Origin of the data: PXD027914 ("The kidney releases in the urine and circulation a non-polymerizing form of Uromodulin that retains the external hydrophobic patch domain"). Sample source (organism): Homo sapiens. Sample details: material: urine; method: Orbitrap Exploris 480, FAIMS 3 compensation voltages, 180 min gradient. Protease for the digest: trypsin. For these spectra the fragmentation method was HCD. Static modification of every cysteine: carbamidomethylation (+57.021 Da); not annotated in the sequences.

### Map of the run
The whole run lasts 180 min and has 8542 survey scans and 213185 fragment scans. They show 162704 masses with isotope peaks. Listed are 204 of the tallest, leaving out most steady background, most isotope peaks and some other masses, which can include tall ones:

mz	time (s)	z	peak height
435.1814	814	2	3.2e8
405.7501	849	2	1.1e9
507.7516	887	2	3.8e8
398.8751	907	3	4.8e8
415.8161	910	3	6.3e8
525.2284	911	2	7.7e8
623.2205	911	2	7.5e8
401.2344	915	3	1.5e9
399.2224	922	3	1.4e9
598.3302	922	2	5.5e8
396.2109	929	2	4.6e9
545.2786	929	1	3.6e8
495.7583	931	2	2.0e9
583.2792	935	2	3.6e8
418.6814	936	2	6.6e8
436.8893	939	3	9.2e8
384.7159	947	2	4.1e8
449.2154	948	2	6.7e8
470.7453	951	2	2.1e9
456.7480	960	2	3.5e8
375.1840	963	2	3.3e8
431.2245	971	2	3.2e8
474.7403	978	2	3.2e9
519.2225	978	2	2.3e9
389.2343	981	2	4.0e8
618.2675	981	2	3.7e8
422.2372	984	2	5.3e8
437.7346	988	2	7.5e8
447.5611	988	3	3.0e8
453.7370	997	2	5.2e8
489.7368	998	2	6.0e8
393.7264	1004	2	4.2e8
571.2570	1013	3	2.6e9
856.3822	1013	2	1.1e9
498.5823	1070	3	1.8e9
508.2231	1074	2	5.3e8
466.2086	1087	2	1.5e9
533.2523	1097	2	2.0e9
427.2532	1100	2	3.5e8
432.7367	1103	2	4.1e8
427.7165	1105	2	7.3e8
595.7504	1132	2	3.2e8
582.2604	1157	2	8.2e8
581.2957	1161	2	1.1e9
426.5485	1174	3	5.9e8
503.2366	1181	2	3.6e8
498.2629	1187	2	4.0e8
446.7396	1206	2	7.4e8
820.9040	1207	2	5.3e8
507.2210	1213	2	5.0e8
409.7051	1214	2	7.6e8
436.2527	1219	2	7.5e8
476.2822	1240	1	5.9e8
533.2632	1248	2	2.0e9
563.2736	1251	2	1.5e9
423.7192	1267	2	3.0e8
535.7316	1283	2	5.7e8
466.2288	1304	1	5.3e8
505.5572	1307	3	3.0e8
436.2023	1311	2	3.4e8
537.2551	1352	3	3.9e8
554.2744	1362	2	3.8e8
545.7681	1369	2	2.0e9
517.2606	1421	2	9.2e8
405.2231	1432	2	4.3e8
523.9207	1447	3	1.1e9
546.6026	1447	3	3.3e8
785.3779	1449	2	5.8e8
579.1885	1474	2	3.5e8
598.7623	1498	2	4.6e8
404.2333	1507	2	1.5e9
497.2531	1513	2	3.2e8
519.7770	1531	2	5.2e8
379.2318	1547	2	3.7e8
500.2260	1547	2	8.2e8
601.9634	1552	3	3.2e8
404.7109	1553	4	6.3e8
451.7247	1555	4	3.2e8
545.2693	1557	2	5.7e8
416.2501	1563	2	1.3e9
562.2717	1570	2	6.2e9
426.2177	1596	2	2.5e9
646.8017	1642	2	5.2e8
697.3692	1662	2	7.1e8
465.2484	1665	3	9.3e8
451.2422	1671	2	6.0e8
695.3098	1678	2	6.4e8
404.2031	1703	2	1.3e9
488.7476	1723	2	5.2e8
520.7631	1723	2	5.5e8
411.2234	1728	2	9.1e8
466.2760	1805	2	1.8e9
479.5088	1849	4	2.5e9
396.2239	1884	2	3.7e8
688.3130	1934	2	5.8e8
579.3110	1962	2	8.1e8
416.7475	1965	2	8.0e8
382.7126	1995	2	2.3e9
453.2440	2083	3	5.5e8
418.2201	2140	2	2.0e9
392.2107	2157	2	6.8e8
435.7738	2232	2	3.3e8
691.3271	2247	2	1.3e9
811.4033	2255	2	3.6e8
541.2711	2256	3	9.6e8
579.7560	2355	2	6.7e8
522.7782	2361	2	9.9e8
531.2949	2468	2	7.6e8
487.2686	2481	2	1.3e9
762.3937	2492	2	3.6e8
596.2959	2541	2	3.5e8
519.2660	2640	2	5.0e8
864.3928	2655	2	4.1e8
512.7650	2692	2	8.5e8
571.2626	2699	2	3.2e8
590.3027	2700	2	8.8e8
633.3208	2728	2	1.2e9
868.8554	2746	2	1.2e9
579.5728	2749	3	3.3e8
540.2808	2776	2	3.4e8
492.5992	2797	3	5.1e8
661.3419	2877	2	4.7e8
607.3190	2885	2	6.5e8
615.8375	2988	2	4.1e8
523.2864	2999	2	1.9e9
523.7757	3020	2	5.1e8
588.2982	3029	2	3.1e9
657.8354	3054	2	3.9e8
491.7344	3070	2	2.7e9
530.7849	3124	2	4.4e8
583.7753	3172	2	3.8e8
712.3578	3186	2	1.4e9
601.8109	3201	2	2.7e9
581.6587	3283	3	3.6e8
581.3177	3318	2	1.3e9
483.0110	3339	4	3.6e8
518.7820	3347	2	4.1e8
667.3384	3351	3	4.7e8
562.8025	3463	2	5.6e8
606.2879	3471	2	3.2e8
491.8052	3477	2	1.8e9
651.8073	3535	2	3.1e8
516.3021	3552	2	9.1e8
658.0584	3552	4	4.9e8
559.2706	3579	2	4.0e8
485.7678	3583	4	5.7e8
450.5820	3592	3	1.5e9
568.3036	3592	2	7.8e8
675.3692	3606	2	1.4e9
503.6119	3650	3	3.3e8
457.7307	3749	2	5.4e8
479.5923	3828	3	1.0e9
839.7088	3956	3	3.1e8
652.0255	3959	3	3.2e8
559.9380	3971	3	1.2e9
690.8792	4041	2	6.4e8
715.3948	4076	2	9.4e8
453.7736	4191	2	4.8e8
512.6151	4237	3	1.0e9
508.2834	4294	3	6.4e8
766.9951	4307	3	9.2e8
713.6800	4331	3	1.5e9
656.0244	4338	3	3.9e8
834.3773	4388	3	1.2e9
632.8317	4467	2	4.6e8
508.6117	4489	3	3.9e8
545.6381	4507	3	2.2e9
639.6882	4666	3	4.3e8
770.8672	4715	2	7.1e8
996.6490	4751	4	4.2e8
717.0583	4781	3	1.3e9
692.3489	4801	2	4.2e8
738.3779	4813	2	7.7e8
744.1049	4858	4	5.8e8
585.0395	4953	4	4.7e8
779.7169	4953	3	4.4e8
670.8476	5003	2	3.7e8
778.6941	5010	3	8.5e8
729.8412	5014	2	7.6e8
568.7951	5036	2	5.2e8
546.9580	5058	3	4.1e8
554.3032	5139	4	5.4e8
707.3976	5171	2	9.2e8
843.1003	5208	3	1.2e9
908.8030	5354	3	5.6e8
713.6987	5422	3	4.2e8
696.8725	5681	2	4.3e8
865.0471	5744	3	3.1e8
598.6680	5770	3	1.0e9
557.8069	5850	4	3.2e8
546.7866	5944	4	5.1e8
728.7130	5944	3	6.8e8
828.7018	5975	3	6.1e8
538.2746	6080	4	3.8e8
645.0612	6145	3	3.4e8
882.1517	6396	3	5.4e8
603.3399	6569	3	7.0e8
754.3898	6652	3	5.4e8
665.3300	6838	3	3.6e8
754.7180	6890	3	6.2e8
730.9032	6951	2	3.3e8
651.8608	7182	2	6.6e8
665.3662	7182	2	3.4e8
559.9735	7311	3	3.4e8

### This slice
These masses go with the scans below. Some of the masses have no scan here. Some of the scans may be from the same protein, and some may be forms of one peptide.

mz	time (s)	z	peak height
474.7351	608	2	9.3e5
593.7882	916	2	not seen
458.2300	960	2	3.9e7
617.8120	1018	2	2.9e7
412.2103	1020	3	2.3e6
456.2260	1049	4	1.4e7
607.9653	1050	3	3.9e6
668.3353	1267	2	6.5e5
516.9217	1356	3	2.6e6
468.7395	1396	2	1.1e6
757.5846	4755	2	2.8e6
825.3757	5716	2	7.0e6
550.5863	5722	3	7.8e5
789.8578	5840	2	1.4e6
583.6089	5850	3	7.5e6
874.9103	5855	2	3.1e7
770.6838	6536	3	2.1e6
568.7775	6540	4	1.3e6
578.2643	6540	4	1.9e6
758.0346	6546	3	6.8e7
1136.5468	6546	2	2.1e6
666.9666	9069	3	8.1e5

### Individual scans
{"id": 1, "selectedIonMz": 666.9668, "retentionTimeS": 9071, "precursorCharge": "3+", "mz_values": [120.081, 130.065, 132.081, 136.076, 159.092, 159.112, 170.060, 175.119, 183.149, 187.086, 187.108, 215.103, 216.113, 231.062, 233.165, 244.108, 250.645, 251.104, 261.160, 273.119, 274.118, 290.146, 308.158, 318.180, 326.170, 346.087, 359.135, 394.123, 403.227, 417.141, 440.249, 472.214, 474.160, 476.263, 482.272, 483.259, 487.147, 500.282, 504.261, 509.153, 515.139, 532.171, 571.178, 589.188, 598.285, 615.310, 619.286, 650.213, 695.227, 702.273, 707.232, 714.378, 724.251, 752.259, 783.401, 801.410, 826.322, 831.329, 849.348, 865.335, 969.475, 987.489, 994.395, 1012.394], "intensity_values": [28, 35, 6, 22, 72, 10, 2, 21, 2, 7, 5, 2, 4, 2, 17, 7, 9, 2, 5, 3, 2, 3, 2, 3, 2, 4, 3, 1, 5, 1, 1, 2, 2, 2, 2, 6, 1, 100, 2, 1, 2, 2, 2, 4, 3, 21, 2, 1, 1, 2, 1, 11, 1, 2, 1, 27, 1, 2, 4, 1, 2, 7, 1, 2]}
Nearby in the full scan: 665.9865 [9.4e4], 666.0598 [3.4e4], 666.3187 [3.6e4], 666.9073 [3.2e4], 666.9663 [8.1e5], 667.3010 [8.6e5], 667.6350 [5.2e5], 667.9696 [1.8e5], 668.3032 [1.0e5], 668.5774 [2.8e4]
Peaks accounted for:
175.119 → y1 +R
290.146 → y2 +D
403.227 → y3 +L
500.282 → y4 +P
250.645 → y4 2+
615.310 → y5 +D
308.158 → y5 2+
714.378 → y6 +V
801.410 → y7 +S
987.489 → y8 +W
261.160 → b2 +FL
318.180 → b3 +G
504.261 → b4 +W
619.286 → b5 +D
849.348 → b7 +DD
1012.394 → b8 +Y
273.119 → y2-NH3
482.272 → y4-H2O
483.259 → y4-NH3
598.285 → y5-NH3
783.401 → y7-H2O
969.475 → y8-H2O
831.329 → b7-H2O
994.395 → b8-H2O
233.165 → a2
476.263 → a4
159.112 → internal-SV-CO
187.108 → internal-SV
215.103 → internal-VD
216.113 → internal-GW-CO
231.062 → internal-DD
244.108 → internal-GW
274.118 → internal-WS
326.170 → internal-DPL
346.087 → internal-DDD
359.135 → internal-GWD
394.123 → internal-DDY
417.141 → internal-WDD
474.160 → internal-GWDD
509.153 → internal-DDDY
532.171 → internal-WDDD
120.081 → immonium F
136.076 → immonium Y
159.092 → immonium W
Rank 1: FLGWDDDYWSVDPLDR
Probability correct: 99%
Other contenders: -

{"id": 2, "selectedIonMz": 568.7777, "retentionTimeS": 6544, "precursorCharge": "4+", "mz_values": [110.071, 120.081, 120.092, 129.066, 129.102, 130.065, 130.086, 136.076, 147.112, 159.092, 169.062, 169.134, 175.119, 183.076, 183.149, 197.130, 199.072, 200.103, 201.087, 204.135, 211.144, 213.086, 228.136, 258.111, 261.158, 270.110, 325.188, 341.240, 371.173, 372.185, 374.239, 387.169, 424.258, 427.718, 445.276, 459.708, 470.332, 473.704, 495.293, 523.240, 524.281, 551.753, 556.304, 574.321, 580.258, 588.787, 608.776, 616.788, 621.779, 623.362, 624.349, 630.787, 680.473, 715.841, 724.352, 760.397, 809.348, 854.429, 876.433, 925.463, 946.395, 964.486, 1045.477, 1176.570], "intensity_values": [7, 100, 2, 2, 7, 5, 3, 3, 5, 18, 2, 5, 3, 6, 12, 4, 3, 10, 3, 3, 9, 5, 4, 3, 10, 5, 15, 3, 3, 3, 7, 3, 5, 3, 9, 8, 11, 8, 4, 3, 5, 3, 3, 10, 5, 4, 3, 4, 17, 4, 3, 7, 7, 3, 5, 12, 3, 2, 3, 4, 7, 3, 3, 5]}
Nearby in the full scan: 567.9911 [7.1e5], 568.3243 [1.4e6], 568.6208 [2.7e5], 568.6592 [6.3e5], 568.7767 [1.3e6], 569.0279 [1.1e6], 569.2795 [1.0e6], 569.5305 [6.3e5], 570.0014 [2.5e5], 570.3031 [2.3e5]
Peaks accounted for:
147.112 → y1 +K
204.135 → y2 +G
261.158 → y3 +G
374.239 → y4 +L
445.276 → y5 +A
574.321 → y6 +E
760.397 → y7 +W
964.486 → y9 +GF
1176.570 → y11 +PD
588.787 → y11 2+
200.103 → b2 +AQ
524.281 → b5 +PVQ
129.102 → y1-H2O
130.086 → y1-NH3
556.304 → y6-H2O
372.185 → y7-NH3 2+
183.076 → b2-NH3
169.134 → internal-PV-CO
197.130 → internal-PV
201.087 → internal-AE
213.086 → internal-PD
228.136 → internal-VQ
258.111 → internal-AEG
270.110 → internal-PDG
325.188 → internal-QPV
387.169 → internal-WEA
424.258 → internal-PVQV
495.293 → internal-PVQVA
120.081 → immonium F
159.092 → immonium W
Rank 1: AQPVQVAEGSEPDGFWEALGGK
Probability correct: 99%
Other contenders: -

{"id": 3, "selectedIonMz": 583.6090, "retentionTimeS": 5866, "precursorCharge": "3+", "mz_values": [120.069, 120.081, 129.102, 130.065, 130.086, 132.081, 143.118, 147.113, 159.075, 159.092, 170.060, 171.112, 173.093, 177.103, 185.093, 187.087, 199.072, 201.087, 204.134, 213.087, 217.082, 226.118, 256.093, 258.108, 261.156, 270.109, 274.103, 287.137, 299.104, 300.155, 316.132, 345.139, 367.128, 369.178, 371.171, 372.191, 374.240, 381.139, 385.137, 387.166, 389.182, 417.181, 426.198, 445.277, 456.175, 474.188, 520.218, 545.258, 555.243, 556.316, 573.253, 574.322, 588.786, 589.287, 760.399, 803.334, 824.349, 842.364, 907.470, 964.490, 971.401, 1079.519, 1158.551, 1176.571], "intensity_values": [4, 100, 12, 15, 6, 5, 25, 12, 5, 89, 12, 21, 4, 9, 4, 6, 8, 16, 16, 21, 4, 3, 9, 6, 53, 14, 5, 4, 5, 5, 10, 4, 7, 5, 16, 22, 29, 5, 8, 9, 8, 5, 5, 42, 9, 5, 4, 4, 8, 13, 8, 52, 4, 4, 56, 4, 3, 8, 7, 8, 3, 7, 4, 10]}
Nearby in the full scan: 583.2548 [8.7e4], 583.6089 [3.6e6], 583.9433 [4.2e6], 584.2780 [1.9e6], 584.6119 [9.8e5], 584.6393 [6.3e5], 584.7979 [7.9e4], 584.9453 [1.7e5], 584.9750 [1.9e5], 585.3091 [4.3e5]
Relative to scan 2, the neutral mass is about 523.28 Da lighter. Shared peaks include that scan's y3, y4, y5, y6, y7, y9, y11 and y11 2+.
Peaks accounted for:
147.113 → y1 +K
204.134 → y2 +G
261.156 → y3 +G
374.240 → y4 +L
445.277 → y5 +A
574.322 → y6 +E
760.399 → y7 +W
907.470 → y8 +F
964.490 → y9 +G
1079.519 → y10 +D
1176.571 → y11 +P
588.786 → y11 2+
171.112 → b2 +VA
300.155 → b3 +E
573.253 → b6 +GSE
129.102 → y1-H2O
130.086 → y1-NH3
372.191 → y7-NH3 2+
1158.551 → y11-H2O
426.198 → b5-H2O
555.243 → b6-H2O
824.349 → b9-H2O
143.118 → a2
545.258 → a6
173.093 → internal-AE-CO
185.093 → internal-PD-CO
199.072 → internal-SE-H2O
201.087 → internal-AE
213.087 → internal-PD
217.082 → internal-SE
256.093 → internal-EGS-H2O
258.108 → internal-AEG
270.109 → internal-PDG
274.103 → internal-EGS
316.132 → internal-WE
345.139 → internal-AEGS
387.166 → internal-WEA
417.181 → internal-PDGF
520.218 → internal-GFWE
120.081 → immonium F
159.092 → immonium W
589.287 → y11 2+ 13C
Rank 1: VAEGSEPDGFWEALGGK
Probability correct: 99%
Other contenders: -

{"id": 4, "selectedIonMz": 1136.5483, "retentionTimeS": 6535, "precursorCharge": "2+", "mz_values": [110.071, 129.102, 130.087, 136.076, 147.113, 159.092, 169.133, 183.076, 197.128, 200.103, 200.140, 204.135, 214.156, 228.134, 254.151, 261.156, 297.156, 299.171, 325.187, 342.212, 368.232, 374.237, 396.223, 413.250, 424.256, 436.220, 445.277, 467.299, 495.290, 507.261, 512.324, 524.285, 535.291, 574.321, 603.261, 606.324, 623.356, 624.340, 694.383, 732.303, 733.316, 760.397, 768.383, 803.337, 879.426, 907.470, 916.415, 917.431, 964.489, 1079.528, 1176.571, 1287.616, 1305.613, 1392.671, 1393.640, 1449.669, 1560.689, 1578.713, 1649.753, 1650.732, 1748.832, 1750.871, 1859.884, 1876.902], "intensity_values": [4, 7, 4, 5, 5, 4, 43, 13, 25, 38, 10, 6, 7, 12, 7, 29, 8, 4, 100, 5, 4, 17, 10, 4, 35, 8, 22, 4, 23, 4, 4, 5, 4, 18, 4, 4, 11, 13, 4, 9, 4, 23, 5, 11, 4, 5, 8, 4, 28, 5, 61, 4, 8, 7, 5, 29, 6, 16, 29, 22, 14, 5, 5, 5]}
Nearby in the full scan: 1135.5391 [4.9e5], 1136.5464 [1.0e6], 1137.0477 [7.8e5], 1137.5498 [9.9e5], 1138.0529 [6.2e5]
Same neutral mass as scan 2, at another charge and at about the same time. The peaks in common include scan 2's y2, y3, y4, y5, y6, y7, y9 and y11.
Peaks accounted for:
147.113 → y1 +K
204.135 → y2 +G
261.156 → y3 +G
374.237 → y4 +L
445.277 → y5 +A
574.321 → y6 +E
760.397 → y7 +W
907.470 → y8 +F
964.489 → y9 +G
1079.528 → y10 +D
1176.571 → y11 +P
1305.613 → y12 +E
1449.669 → y14 +GS
1578.713 → y15 +E
1649.753 → y16 +A
1748.832 → y17 +V
200.103 → b2 +AQ
297.156 → b3 +P
396.223 → b4 +V
524.285 → b5 +Q
623.356 → b6 +V
694.383 → b7 +A
129.102 → y1-H2O
130.087 → y1-NH3
1287.616 → y12-H2O
1560.689 → y15-H2O
183.076 → b2-NH3
507.261 → b5-NH3
606.324 → b6-NH3
368.232 → a4
169.133 → internal-PV-CO
197.128 → internal-PV
200.140 → internal-VQ-CO
228.134 → internal-VQ
299.171 → internal-QVA
325.187 → internal-QPV
424.256 → internal-PVQV
603.261 → internal-PDGFW
624.340 → internal-PVQVAE
732.303 → internal-PDGFWE
159.092 → immonium W
Rank 1: AQPVQVAEGSEPDGFWEALGGK
Probability correct: 99%
Other contenders: -

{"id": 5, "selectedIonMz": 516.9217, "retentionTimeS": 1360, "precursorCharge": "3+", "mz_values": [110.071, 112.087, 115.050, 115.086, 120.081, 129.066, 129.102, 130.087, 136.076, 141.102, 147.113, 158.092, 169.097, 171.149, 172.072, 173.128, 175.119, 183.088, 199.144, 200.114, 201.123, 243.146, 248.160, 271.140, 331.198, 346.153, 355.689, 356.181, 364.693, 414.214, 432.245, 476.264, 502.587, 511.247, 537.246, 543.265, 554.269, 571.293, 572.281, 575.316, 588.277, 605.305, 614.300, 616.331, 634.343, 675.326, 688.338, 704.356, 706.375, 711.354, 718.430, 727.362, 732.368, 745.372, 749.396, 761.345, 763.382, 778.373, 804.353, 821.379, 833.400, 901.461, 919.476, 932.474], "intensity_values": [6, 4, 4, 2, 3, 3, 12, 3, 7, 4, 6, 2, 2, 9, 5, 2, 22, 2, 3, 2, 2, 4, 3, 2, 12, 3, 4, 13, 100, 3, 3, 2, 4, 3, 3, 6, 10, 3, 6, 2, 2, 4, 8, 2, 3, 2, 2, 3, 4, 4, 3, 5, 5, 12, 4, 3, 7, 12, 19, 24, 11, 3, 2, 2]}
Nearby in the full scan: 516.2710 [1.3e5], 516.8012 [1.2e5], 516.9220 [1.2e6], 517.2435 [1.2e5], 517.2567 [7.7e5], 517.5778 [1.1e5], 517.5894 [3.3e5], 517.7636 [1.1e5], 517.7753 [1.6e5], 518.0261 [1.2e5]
Peaks accounted for:
175.119 → y1 +R
364.693 → y6 2+
675.326 → y11 2+
200.114 → b1 +(+43.01)-R
476.264 → b3 +YI
605.305 → b4 +E
821.379 → b6 +TD
158.092 → y1-NH3
543.265 → y4-NH3
614.300 → y5-NH3
711.354 → y6-NH3
355.689 → y6-H2O 2+
356.181 → y6-NH3 2+
346.153 → b2-NH3
588.277 → b4-NH3
688.338 → b5-H2O
804.353 → b6-NH3
511.247 → precursor-NH3 3+
141.102 → internal-PA-CO
169.097 → internal-PA
554.269 → internal-PANRD
112.087 → immonium R-NH3
136.076 → immonium Y
Rank 1: (+43.01)-RYIETDPANRDR
Probability correct: 40%
Other contenders: -

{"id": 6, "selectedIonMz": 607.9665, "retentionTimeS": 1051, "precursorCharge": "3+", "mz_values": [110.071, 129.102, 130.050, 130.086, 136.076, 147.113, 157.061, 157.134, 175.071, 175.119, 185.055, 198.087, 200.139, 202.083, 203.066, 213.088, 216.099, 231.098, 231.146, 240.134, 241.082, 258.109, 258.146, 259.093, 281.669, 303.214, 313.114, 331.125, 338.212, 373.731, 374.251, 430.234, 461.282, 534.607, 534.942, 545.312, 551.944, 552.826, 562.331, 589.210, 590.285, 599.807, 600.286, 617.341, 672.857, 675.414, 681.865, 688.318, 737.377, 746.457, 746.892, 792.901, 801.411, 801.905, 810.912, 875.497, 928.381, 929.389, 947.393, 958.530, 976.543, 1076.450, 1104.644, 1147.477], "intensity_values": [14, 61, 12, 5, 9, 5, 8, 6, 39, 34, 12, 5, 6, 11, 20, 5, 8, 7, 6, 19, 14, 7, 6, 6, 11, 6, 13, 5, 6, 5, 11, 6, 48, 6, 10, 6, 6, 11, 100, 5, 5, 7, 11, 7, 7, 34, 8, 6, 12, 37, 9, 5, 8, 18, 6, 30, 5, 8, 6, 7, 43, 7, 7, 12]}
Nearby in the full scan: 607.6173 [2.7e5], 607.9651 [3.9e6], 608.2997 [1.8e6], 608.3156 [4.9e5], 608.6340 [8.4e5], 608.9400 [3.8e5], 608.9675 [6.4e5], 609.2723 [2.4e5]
Peaks accounted for:
175.119 → y1 +R
303.214 → y2 +K
374.251 → y3 +A
461.282 → y4 +S
231.146 → y4 2+
562.331 → y5 +T
281.669 → y5 2+
675.414 → y6 +L
338.212 → y6 2+
746.457 → y7 +A
373.731 → y7 2+
875.497 → y8 +E
976.543 → y9 +T
1104.644 → y10 +K
552.826 → y10 2+
617.341 → y11 2+ +E
681.865 → y12 2+ +E
203.066 → b2 +DS
331.125 → b3 +Q
589.210 → b5 +EE
947.393 → b8 +EKT
1076.450 → b9 +E
1147.477 → b10 +A
545.312 → y5-NH3
958.530 → y9-H2O
672.857 → y12-H2O 2+
737.377 → y13-H2O 2+
801.411 → y14-H2O 2+
801.905 → y14-NH3 2+
185.055 → b2-H2O
313.114 → b3-H2O
929.389 → b8-H2O
175.071 → a2
198.087 → internal-SQ-H2O
200.139 → internal-AK
213.088 → internal-TE-H2O
216.099 → internal-SQ
231.098 → internal-TE
240.134 → internal-EK-H2O
241.082 → internal-EE-H2O
258.109 → internal-QE
258.146 → internal-EK
259.093 → internal-EE
Rank 1: DSQEEEKTEALTSAKR
Probability correct: 99%
Other contenders: -

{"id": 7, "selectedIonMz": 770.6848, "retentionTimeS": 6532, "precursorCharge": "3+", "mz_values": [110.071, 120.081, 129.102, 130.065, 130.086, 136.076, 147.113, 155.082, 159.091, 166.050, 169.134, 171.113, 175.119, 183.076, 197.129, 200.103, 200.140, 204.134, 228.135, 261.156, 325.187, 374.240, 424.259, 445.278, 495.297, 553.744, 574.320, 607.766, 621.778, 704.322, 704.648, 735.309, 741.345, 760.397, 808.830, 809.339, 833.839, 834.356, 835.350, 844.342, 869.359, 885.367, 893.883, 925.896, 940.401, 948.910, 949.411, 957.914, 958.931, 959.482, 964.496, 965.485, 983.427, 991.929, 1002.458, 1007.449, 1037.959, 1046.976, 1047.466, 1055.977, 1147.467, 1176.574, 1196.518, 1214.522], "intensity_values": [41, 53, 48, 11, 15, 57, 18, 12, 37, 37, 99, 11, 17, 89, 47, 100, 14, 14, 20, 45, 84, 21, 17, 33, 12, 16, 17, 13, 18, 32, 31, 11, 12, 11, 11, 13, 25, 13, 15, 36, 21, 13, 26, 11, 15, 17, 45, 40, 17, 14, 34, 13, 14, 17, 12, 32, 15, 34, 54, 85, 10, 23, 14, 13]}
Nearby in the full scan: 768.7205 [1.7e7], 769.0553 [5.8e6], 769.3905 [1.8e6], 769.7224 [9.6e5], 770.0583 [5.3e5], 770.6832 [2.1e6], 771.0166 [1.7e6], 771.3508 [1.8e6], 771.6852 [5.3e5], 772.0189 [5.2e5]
Compared with scan 4, this peptide measures about 37.95 Da heavier. The peaks in common include scan 4's y1, y2, y3, y4, y5, y6, y7 and y9. Shifted by that mass: that scan's y11 to 1214.522.
Peaks accounted for:
147.113 → y1 +K
204.134 → y2 +G
261.156 → y3 +G
374.240 → y4 +L
445.278 → y5 +A
574.320 → y6 +E
760.397 → y7 +W
964.496 → y9 +GF
1214.522 → y11 +PD(+37.96)
607.766 → y11 2+
808.830 → y15 2+
844.342 → y16 2+ +A
893.883 → y17 2+ +V
957.914 → y18 2+ +Q
1007.449 → y19 2+ +V
1055.977 → y20 2+ +P
704.322 → y20 3+
200.103 → b2 +AQ
129.102 → y1-H2O
130.086 → y1-NH3
1196.518 → y11-H2O
735.309 → y14-H2O 2+
835.350 → y16-H2O 2+
885.367 → y17-NH3 2+
948.910 → y18-H2O 2+
949.411 → y18-NH3 2+
1046.976 → y20-H2O 2+
1047.466 → y20-NH3 2+
183.076 → b2-NH3
169.134 → internal-PV-CO
171.113 → internal-VA
197.129 → internal-PV
200.140 → internal-VQ-CO
228.135 → internal-VQ
325.187 → internal-QPV
120.081 → immonium F
159.091 → immonium W
809.339 → y15 2+ 13C
Rank 1: AQPVQVAEGSEPDGFWEALGGK + a potassium ion in place of a proton (+37.956 Da) (site open)
Probability correct: 90%
Other contenders: -

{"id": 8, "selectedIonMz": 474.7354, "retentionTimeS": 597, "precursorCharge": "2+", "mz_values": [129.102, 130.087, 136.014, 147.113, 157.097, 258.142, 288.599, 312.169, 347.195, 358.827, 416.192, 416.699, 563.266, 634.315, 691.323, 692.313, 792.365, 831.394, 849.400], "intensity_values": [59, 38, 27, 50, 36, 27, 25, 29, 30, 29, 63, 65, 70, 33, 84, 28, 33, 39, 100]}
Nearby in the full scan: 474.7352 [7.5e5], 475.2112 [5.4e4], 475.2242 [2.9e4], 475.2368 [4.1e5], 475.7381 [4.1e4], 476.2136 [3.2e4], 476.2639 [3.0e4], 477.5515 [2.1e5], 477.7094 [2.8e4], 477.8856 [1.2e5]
Peaks accounted for:
147.113 → y1 +K
347.195 → y3 +AE
563.266 → y5 +SE
634.315 → y6 +A
691.323 → y7 +G
792.365 → y8 +T
849.400 → y9 +G
157.097 → b2 +VG
258.142 → b3 +T
130.087 → y1-NH3
831.394 → y9-H2O
416.192 → y9-H2O 2+
129.102 → a2
Rank 1: VGTGASEAEK
Probability correct: 99%
Other contenders: -

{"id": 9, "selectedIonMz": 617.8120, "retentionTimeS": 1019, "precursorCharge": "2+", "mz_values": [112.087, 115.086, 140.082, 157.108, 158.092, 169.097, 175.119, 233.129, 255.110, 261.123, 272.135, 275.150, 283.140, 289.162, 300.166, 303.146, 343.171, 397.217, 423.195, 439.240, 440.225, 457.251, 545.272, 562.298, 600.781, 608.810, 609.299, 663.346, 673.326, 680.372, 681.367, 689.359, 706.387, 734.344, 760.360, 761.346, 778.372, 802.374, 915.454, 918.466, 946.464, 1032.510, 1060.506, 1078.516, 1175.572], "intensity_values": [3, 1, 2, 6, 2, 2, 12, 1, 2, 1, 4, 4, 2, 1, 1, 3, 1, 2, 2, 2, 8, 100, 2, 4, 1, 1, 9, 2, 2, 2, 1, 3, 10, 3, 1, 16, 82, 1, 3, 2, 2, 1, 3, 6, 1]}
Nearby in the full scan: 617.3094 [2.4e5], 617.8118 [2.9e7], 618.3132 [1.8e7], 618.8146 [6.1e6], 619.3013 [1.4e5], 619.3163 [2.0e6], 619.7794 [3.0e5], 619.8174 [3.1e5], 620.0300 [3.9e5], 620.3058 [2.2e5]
Peaks accounted for:
175.119 → y1 +R
289.162 → y2 +N
457.251 → y4 +PA
673.326 → y6 +TD
802.374 → y7 +E
915.454 → y8 +I
1078.516 → y9 +Y
562.298 → b4
663.346 → b5 +T
778.372 → b6 +D
946.464 → b8 +PA
1060.506 → b9 +N
157.108 → y1-H2O
158.092 → y1-NH3
272.135 → y2-NH3
343.171 → y3-NH3
439.240 → y4-H2O
440.225 → y4-NH3
303.146 → b2-NH3
545.272 → b4-NH3
760.360 → b6-H2O
761.346 → b6-NH3
918.466 → a8
1032.510 → a9
608.810 → precursor-H2O 2+
609.299 → precursor-NH3 2+
169.097 → internal-PA
283.140 → internal-PAN
112.087 → immonium R-NH3
Rank 1: RYIETDPANR
Probability correct: 99%
Other contenders: -

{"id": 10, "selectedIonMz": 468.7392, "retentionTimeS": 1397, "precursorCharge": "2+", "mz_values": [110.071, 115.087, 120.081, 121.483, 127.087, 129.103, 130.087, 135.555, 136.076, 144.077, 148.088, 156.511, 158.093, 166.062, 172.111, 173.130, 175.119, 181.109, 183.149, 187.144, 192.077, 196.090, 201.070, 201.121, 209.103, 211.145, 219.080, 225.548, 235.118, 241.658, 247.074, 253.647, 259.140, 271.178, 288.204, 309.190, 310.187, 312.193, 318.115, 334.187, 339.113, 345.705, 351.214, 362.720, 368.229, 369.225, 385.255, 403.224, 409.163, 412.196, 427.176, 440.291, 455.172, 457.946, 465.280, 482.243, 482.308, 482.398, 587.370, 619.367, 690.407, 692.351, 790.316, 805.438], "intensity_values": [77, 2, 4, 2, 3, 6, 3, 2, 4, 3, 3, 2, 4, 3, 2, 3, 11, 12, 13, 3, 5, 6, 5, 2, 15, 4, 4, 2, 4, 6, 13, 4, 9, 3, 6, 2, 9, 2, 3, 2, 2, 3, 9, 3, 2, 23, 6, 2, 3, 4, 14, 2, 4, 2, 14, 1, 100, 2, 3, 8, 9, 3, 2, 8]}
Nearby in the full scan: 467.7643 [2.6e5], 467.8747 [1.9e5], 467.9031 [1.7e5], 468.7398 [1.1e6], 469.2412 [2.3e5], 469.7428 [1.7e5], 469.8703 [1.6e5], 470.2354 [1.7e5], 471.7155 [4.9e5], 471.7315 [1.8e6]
Peaks accounted for:
288.204 → y2 +RL
385.255 → y3 +P
482.308 → y4 +P
241.658 → y4 2+
619.367 → y5 +H
310.187 → y5 2+
690.407 → y6 +A
345.705 → y6 2+
805.438 → y7 +D
403.224 → y7 2+
247.074 → b2 +MD
318.115 → b3 +A
455.172 → b4 +H
271.178 → y2-NH3
368.229 → y3-NH3
465.280 → y4-NH3
219.080 → a2
427.176 → a4
181.109 → internal-AH-CO
209.103 → internal-AH
235.118 → internal-HP
351.214 → internal-PPR
110.071 → immonium H
Rank 1: MDAHPPRL
Probability correct: 99%
Other contenders: -

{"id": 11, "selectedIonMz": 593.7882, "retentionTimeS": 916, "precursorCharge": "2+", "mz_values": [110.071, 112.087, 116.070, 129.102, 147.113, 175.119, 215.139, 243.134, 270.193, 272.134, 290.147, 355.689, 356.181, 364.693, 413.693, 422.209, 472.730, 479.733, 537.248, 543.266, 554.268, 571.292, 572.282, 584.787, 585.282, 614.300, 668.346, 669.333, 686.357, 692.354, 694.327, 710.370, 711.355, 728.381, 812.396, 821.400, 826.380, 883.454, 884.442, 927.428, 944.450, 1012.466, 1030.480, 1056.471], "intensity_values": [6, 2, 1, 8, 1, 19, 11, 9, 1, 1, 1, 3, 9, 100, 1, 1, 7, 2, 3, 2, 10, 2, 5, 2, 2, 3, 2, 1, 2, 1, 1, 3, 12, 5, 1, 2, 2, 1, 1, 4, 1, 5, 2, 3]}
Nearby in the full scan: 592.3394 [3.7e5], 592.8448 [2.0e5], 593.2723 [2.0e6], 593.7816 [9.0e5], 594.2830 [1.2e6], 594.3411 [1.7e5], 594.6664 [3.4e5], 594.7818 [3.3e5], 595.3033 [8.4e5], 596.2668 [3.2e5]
Peaks accounted for:
175.119 → y1 +R
290.147 → y2 +D
728.381 → y6
364.693 → y6 2+
422.209 → y7 2+ +D
944.450 → y8 +T
472.730 → y8 2+
537.248 → y9 2+ +E
243.134 → b2 +IE
1012.466 → b9
272.134 → y2-H2O
543.266 → y4-NH3
614.300 → y5-NH3
710.370 → y6-H2O
711.355 → y6-NH3
355.689 → y6-H2O 2+
356.181 → y6-NH3 2+
826.380 → y7-NH3
413.693 → y7-NH3 2+
927.428 → y8-NH3
1056.471 → y9-NH3
215.139 → a2
584.787 → precursor-H2O 2+
585.282 → precursor-NH3 2+
554.268 → internal-PANRD
112.087 → immonium R-NH3
Rank 1: IETDPANRDR
Probability correct: 90%
Other contenders: -

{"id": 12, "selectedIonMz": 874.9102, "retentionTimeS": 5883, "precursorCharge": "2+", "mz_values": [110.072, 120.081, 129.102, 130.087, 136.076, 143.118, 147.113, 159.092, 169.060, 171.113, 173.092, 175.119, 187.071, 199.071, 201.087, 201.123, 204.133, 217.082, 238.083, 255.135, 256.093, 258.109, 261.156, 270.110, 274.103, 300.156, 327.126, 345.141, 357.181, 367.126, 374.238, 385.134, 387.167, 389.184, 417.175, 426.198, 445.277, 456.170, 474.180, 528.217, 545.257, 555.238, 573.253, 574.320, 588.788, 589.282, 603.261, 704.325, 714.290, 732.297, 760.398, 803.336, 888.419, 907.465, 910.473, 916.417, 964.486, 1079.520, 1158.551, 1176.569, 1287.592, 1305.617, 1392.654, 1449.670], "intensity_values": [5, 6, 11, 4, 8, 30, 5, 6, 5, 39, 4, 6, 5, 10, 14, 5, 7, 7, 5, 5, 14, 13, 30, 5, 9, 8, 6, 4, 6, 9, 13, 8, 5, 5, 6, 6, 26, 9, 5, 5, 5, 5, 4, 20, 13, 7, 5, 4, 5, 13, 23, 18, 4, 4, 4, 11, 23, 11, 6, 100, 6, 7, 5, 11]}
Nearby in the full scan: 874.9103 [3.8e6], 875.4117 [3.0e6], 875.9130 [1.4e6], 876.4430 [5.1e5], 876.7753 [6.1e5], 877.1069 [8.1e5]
Same neutral mass as scan 3, in a different charge state and at about the same time. Recurring here: scan 3's y5, y6, y7, y8, y9, y10, y11 and y11 2+.
Peaks accounted for:
147.113 → y1 +K
204.133 → y2 +G
261.156 → y3 +G
374.238 → y4 +L
445.277 → y5 +A
574.320 → y6 +E
760.398 → y7 +W
907.465 → y8 +F
964.486 → y9 +G
1079.520 → y10 +D
1176.569 → y11 +P
588.788 → y11 2+
1305.617 → y12 +E
1392.654 → y13 +S
1449.670 → y14 +G
171.113 → b2 +VA
300.156 → b3 +E
357.181 → b4 +G
573.253 → b6 +SE
129.102 → y1-H2O
130.087 → y1-NH3
1158.551 → y11-H2O
1287.592 → y12-H2O
426.198 → b5-H2O
555.238 → b6-H2O
143.118 → a2
545.257 → a6
169.060 → internal-EG-H2O
173.092 → internal-AE-CO
187.071 → internal-EG
199.071 → internal-SE-H2O
201.087 → internal-AE
217.082 → internal-SE
256.093 → internal-EGS-H2O
258.109 → internal-AEG
270.110 → internal-PDG
274.103 → internal-EGS
345.141 → internal-AEGS
387.167 → internal-WEA
417.175 → internal-PDGF
603.261 → internal-PDGFW
732.297 → internal-PDGFWE
120.081 → immonium F
159.092 → immonium W
Rank 1: VAEGSEPDGFWEALGGK
Probability correct: 99%
Other contenders: -

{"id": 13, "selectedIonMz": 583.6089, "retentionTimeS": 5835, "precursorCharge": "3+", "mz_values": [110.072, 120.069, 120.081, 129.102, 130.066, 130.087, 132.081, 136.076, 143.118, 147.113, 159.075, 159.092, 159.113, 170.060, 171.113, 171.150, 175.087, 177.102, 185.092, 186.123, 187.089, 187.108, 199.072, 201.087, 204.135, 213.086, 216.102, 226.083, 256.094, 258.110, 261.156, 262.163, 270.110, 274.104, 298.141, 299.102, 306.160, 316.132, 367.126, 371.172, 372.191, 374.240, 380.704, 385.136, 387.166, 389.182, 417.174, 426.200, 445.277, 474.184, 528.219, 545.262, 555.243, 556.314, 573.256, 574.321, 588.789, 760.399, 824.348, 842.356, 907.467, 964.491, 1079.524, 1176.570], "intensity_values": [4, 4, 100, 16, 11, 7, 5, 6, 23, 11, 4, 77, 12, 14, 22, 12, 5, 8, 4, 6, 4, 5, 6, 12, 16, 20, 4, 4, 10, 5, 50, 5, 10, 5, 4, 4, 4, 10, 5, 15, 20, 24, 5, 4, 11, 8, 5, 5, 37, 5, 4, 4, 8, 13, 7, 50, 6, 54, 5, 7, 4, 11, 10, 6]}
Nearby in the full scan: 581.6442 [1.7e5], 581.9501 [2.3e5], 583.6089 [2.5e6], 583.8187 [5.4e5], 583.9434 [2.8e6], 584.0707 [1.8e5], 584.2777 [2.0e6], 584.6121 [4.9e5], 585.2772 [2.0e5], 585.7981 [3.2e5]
Same precursor as scan 3. Recurring here: that scan's y5, y6, y7, y8, y9, y10, y11 and y11 2+.
Peaks accounted for:
147.113 → y1 +K
204.135 → y2 +G
261.156 → y3 +G
374.240 → y4 +L
445.277 → y5 +A
574.321 → y6 +E
760.399 → y7 +W
380.704 → y7 2+
907.467 → y8 +F
964.491 → y9 +G
1079.524 → y10 +D
1176.570 → y11 +P
588.789 → y11 2+
171.113 → b2 +VA
573.256 → b6
842.356 → b9 +PDG
129.102 → y1-H2O
130.087 → y1-NH3
186.123 → y2-H2O
187.108 → y2-NH3
556.314 → y6-H2O
372.191 → y7-NH3 2+
426.200 → b5-H2O
555.243 → b6-H2O
824.348 → b9-H2O
143.118 → a2
185.092 → internal-PD-CO
201.087 → internal-AE
213.086 → internal-PD
256.094 → internal-EGS-H2O
258.110 → internal-AEG
270.110 → internal-PDG
274.104 → internal-EGS
316.132 → internal-WE
387.166 → internal-WEA
417.174 → internal-PDGF
120.081 → immonium F
159.092 → immonium W
Rank 1: VAEGSEPDGFWEALGGK
Probability correct: 99%
Other contenders: -

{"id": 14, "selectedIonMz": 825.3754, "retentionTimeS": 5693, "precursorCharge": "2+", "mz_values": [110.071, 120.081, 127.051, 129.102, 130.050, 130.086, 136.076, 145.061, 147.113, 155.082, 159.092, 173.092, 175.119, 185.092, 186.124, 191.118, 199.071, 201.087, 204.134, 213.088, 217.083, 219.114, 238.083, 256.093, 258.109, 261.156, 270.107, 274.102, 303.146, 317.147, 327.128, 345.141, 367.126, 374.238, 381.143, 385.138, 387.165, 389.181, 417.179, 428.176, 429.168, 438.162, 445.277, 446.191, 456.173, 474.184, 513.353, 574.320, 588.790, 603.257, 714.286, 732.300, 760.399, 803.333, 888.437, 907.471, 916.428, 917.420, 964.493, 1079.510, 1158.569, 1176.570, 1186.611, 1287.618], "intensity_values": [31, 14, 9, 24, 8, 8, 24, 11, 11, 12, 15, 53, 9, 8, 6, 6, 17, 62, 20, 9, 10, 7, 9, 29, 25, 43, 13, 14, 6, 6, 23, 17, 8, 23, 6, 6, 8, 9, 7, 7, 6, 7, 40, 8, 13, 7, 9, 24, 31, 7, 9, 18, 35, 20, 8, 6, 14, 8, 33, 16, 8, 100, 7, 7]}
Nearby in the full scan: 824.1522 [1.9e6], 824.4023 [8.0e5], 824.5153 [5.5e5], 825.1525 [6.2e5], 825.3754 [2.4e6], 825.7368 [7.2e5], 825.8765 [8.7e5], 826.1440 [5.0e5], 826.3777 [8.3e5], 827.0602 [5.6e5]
Against scan 13, this peptide measures about 99.07 Da lighter. Shared peaks include that scan's y5, y6, y7, y8, y9, y10, y11 and y11 2+. Shifted by that mass: that scan's b6 to 474.184 (b5 here).
Peaks accounted for:
147.113 → y1 +K
204.134 → y2 +G
261.156 → y3 +G
374.238 → y4 +L
445.277 → y5 +A
574.320 → y6 +E
760.399 → y7 +W
907.471 → y8 +F
964.493 → y9 +G
1079.510 → y10 +D
1176.570 → y11 +P
588.790 → y11 2+
201.087 → b2 +AE
258.109 → b3 +G
345.141 → b4 +S
474.184 → b5 +E
129.102 → y1-H2O
130.086 → y1-NH3
186.124 → y2-H2O
1158.569 → y11-H2O
327.128 → b4-H2O
456.173 → b5-H2O
173.092 → a2
317.147 → a4
446.191 → a5
127.051 → internal-GS-H2O
145.061 → internal-GS
185.092 → internal-PD-CO
199.071 → internal-SE-H2O
213.088 → internal-PD
217.083 → internal-SE
256.093 → internal-EGS-H2O
270.107 → internal-PDG
274.102 → internal-EGS
387.165 → internal-WEA
417.179 → internal-PDGF
603.257 → internal-PDGFW
732.300 → internal-PDGFWE
120.081 → immonium F
159.092 → immonium W
Rank 1: AEGSEPDGFWEALGGK
Probability correct: 99%
Other contenders: -

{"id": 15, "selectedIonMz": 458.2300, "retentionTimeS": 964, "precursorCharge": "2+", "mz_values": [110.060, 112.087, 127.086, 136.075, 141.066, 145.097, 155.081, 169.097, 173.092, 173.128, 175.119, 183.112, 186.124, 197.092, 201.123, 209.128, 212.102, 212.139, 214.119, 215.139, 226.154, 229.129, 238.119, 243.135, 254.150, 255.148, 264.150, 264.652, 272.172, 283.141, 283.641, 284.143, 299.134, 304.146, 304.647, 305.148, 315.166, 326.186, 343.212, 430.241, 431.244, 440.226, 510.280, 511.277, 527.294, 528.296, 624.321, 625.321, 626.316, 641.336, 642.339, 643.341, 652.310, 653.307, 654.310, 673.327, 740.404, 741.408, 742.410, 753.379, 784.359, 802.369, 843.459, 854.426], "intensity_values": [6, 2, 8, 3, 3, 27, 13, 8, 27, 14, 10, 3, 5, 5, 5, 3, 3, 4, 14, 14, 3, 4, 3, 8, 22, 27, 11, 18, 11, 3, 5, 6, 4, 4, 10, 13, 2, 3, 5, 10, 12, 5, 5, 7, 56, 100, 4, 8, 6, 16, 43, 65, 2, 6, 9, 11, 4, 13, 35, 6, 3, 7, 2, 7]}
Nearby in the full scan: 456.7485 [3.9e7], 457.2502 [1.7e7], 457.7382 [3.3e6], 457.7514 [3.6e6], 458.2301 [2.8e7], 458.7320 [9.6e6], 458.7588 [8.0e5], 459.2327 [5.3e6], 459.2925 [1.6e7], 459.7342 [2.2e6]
Relative to scan 11, this peptide measures about 271.12 Da lighter. Shared peaks include scan 11's b2 and y1. Moved by the same mass, divided by the ion's charge: that scan's y6 2+ to 229.129 (y4 2+ here), y8 to 673.327 (y6 here).
Peaks accounted for:
175.119 → y1 +R
229.129 → y4 2+ +PAN
673.327 → y6 +TD
802.369 → y7 +E
243.135 → b2 +IE
440.226 → y4-NH3
784.359 → y7-H2O
215.139 → a2
112.087 → immonium R-NH3
Rank 1: IETDPANR
Probability correct: 55%
Other contenders: -

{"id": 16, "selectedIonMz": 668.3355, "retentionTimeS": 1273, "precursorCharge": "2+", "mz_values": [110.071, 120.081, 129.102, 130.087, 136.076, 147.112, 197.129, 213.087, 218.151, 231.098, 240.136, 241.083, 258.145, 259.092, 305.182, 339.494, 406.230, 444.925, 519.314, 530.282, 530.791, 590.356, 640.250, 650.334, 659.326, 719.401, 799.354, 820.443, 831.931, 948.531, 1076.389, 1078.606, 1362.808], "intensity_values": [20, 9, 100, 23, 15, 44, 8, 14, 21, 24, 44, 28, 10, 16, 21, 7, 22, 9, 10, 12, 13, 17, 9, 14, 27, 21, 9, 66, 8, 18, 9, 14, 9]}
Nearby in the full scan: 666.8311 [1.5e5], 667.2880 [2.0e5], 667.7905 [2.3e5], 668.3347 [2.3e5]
Peaks accounted for:
147.112 → y1 +K
218.151 → y2 +A
305.182 → y3 +S
406.230 → y4 +T
519.314 → y5 +L
590.356 → y6 +A
719.401 → y7 +E
820.443 → y8 +T
948.531 → y9 +K
259.092 → b2 +EE
129.102 → y1-H2O
130.087 → y1-NH3
530.282 → y10-H2O 2+
241.083 → b2-H2O
799.354 → b7-H2O
231.098 → a2
659.326 → precursor-H2O 2+
240.136 → internal-EK-H2O
258.145 → internal-EK
Rank 1: EEEKTEALTSAK
Probability correct: 99%
Other contenders: -

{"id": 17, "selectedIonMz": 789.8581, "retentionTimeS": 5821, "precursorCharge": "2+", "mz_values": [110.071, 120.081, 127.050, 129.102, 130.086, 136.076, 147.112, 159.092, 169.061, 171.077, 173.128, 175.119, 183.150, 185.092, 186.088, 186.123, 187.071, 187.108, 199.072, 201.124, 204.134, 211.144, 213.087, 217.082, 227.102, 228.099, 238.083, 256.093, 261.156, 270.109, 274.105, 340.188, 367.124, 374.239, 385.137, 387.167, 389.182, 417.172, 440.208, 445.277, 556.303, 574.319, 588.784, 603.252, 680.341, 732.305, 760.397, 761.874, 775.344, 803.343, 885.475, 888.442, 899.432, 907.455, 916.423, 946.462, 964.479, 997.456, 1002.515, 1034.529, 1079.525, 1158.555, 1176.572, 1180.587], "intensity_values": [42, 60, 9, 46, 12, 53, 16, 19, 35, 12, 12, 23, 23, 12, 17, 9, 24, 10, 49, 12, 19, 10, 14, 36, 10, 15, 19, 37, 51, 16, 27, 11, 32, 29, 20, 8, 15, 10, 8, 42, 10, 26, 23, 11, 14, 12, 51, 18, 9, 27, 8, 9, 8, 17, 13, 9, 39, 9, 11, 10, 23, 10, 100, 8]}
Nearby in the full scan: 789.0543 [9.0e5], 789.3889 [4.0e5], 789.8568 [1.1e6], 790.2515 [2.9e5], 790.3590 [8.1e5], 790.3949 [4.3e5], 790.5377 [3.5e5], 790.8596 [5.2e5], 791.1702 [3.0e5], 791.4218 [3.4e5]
Relative to scan 14, this peptide measures about 71.03 Da lighter. Recurring here: scan 14's y5, y6, y7, y8, y9, y10, y11 and y11 2+. Moved by the same mass: that scan's b3 to 187.071 (b2 here), b4 to 274.105 (b3 here).
Peaks accounted for:
147.112 → y1 +K
204.134 → y2 +G
261.156 → y3 +G
374.239 → y4 +L
445.277 → y5 +A
574.319 → y6 +E
760.397 → y7 +W
907.455 → y8 +F
964.479 → y9 +G
1079.525 → y10 +D
1176.572 → y11 +P
588.784 → y11 2+
187.071 → b2 +EG
274.105 → b3 +S
129.102 → y1-H2O
130.086 → y1-NH3
186.123 → y2-H2O
187.108 → y2-NH3
556.303 → y6-H2O
1158.555 → y11-H2O
169.061 → b2-H2O
256.093 → b3-H2O
385.137 → b4-H2O
185.092 → internal-PD-CO
199.072 → internal-SE-H2O
213.087 → internal-PD
217.082 → internal-SE
227.102 → internal-EP
270.109 → internal-PDG
387.167 → internal-WEA
603.252 → internal-PDGFW
120.081 → immonium F
159.092 → immonium W
Rank 1: EGSEPDGFWEALGGK
Probability correct: 99%
Other contenders: -

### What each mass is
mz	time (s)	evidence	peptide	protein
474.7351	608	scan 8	VGTGASEAEK	GSN
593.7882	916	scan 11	IETDPANRDR	GSN
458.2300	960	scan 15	IETDPANR (uncertain)	GSN, if the peptide is right
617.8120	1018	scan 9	RYIETDPANR	GSN
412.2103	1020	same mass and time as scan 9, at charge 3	RYIETDPANR	GSN
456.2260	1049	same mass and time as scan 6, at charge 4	DSQEEEKTEALTSAKR	GSN
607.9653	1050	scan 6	DSQEEEKTEALTSAKR	GSN
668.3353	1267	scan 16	EEEKTEALTSAK	GSN
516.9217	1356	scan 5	(+43.01)-RYIETDPANRDR (only a guess)	GSN, if the peptide is right
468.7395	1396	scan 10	MDAHPPRL	GSN
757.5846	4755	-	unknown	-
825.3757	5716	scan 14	AEGSEPDGFWEALGGK	GSN
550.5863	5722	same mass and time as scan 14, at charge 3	AEGSEPDGFWEALGGK	GSN
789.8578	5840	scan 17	EGSEPDGFWEALGGK	GSN
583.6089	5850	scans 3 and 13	VAEGSEPDGFWEALGGK	GSN
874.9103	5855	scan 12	VAEGSEPDGFWEALGGK	GSN
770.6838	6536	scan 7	AQPVQVAEGSEPDGFWEALGGK with a potassium ion in place of a proton (+37.956 Da); the site is not settled	GSN
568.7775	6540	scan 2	AQPVQVAEGSEPDGFWEALGGK	GSN
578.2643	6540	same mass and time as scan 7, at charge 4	AQPVQVAEGSEPDGFWEALGGK, carrying a potassium ion in place of a proton (+37.956 Da) at an undetermined site	GSN
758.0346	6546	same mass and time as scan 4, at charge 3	AQPVQVAEGSEPDGFWEALGGK	GSN
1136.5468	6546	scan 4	AQPVQVAEGSEPDGFWEALGGK	GSN
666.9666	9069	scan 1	FLGWDDDYWSVDPLDR	GSN

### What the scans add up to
- Scans 1, 2, 3, 4, 6, 7, 8, 9, 10, 11, 12, 13, 14, 16 and 17: 11 peptides of Gelsolin (GSN, P06396). These scans cover residues 606-615, 627-648, 662-669, 714-740 and 760-775 of its 782 residues. Scans 5 and 15 may belong here too.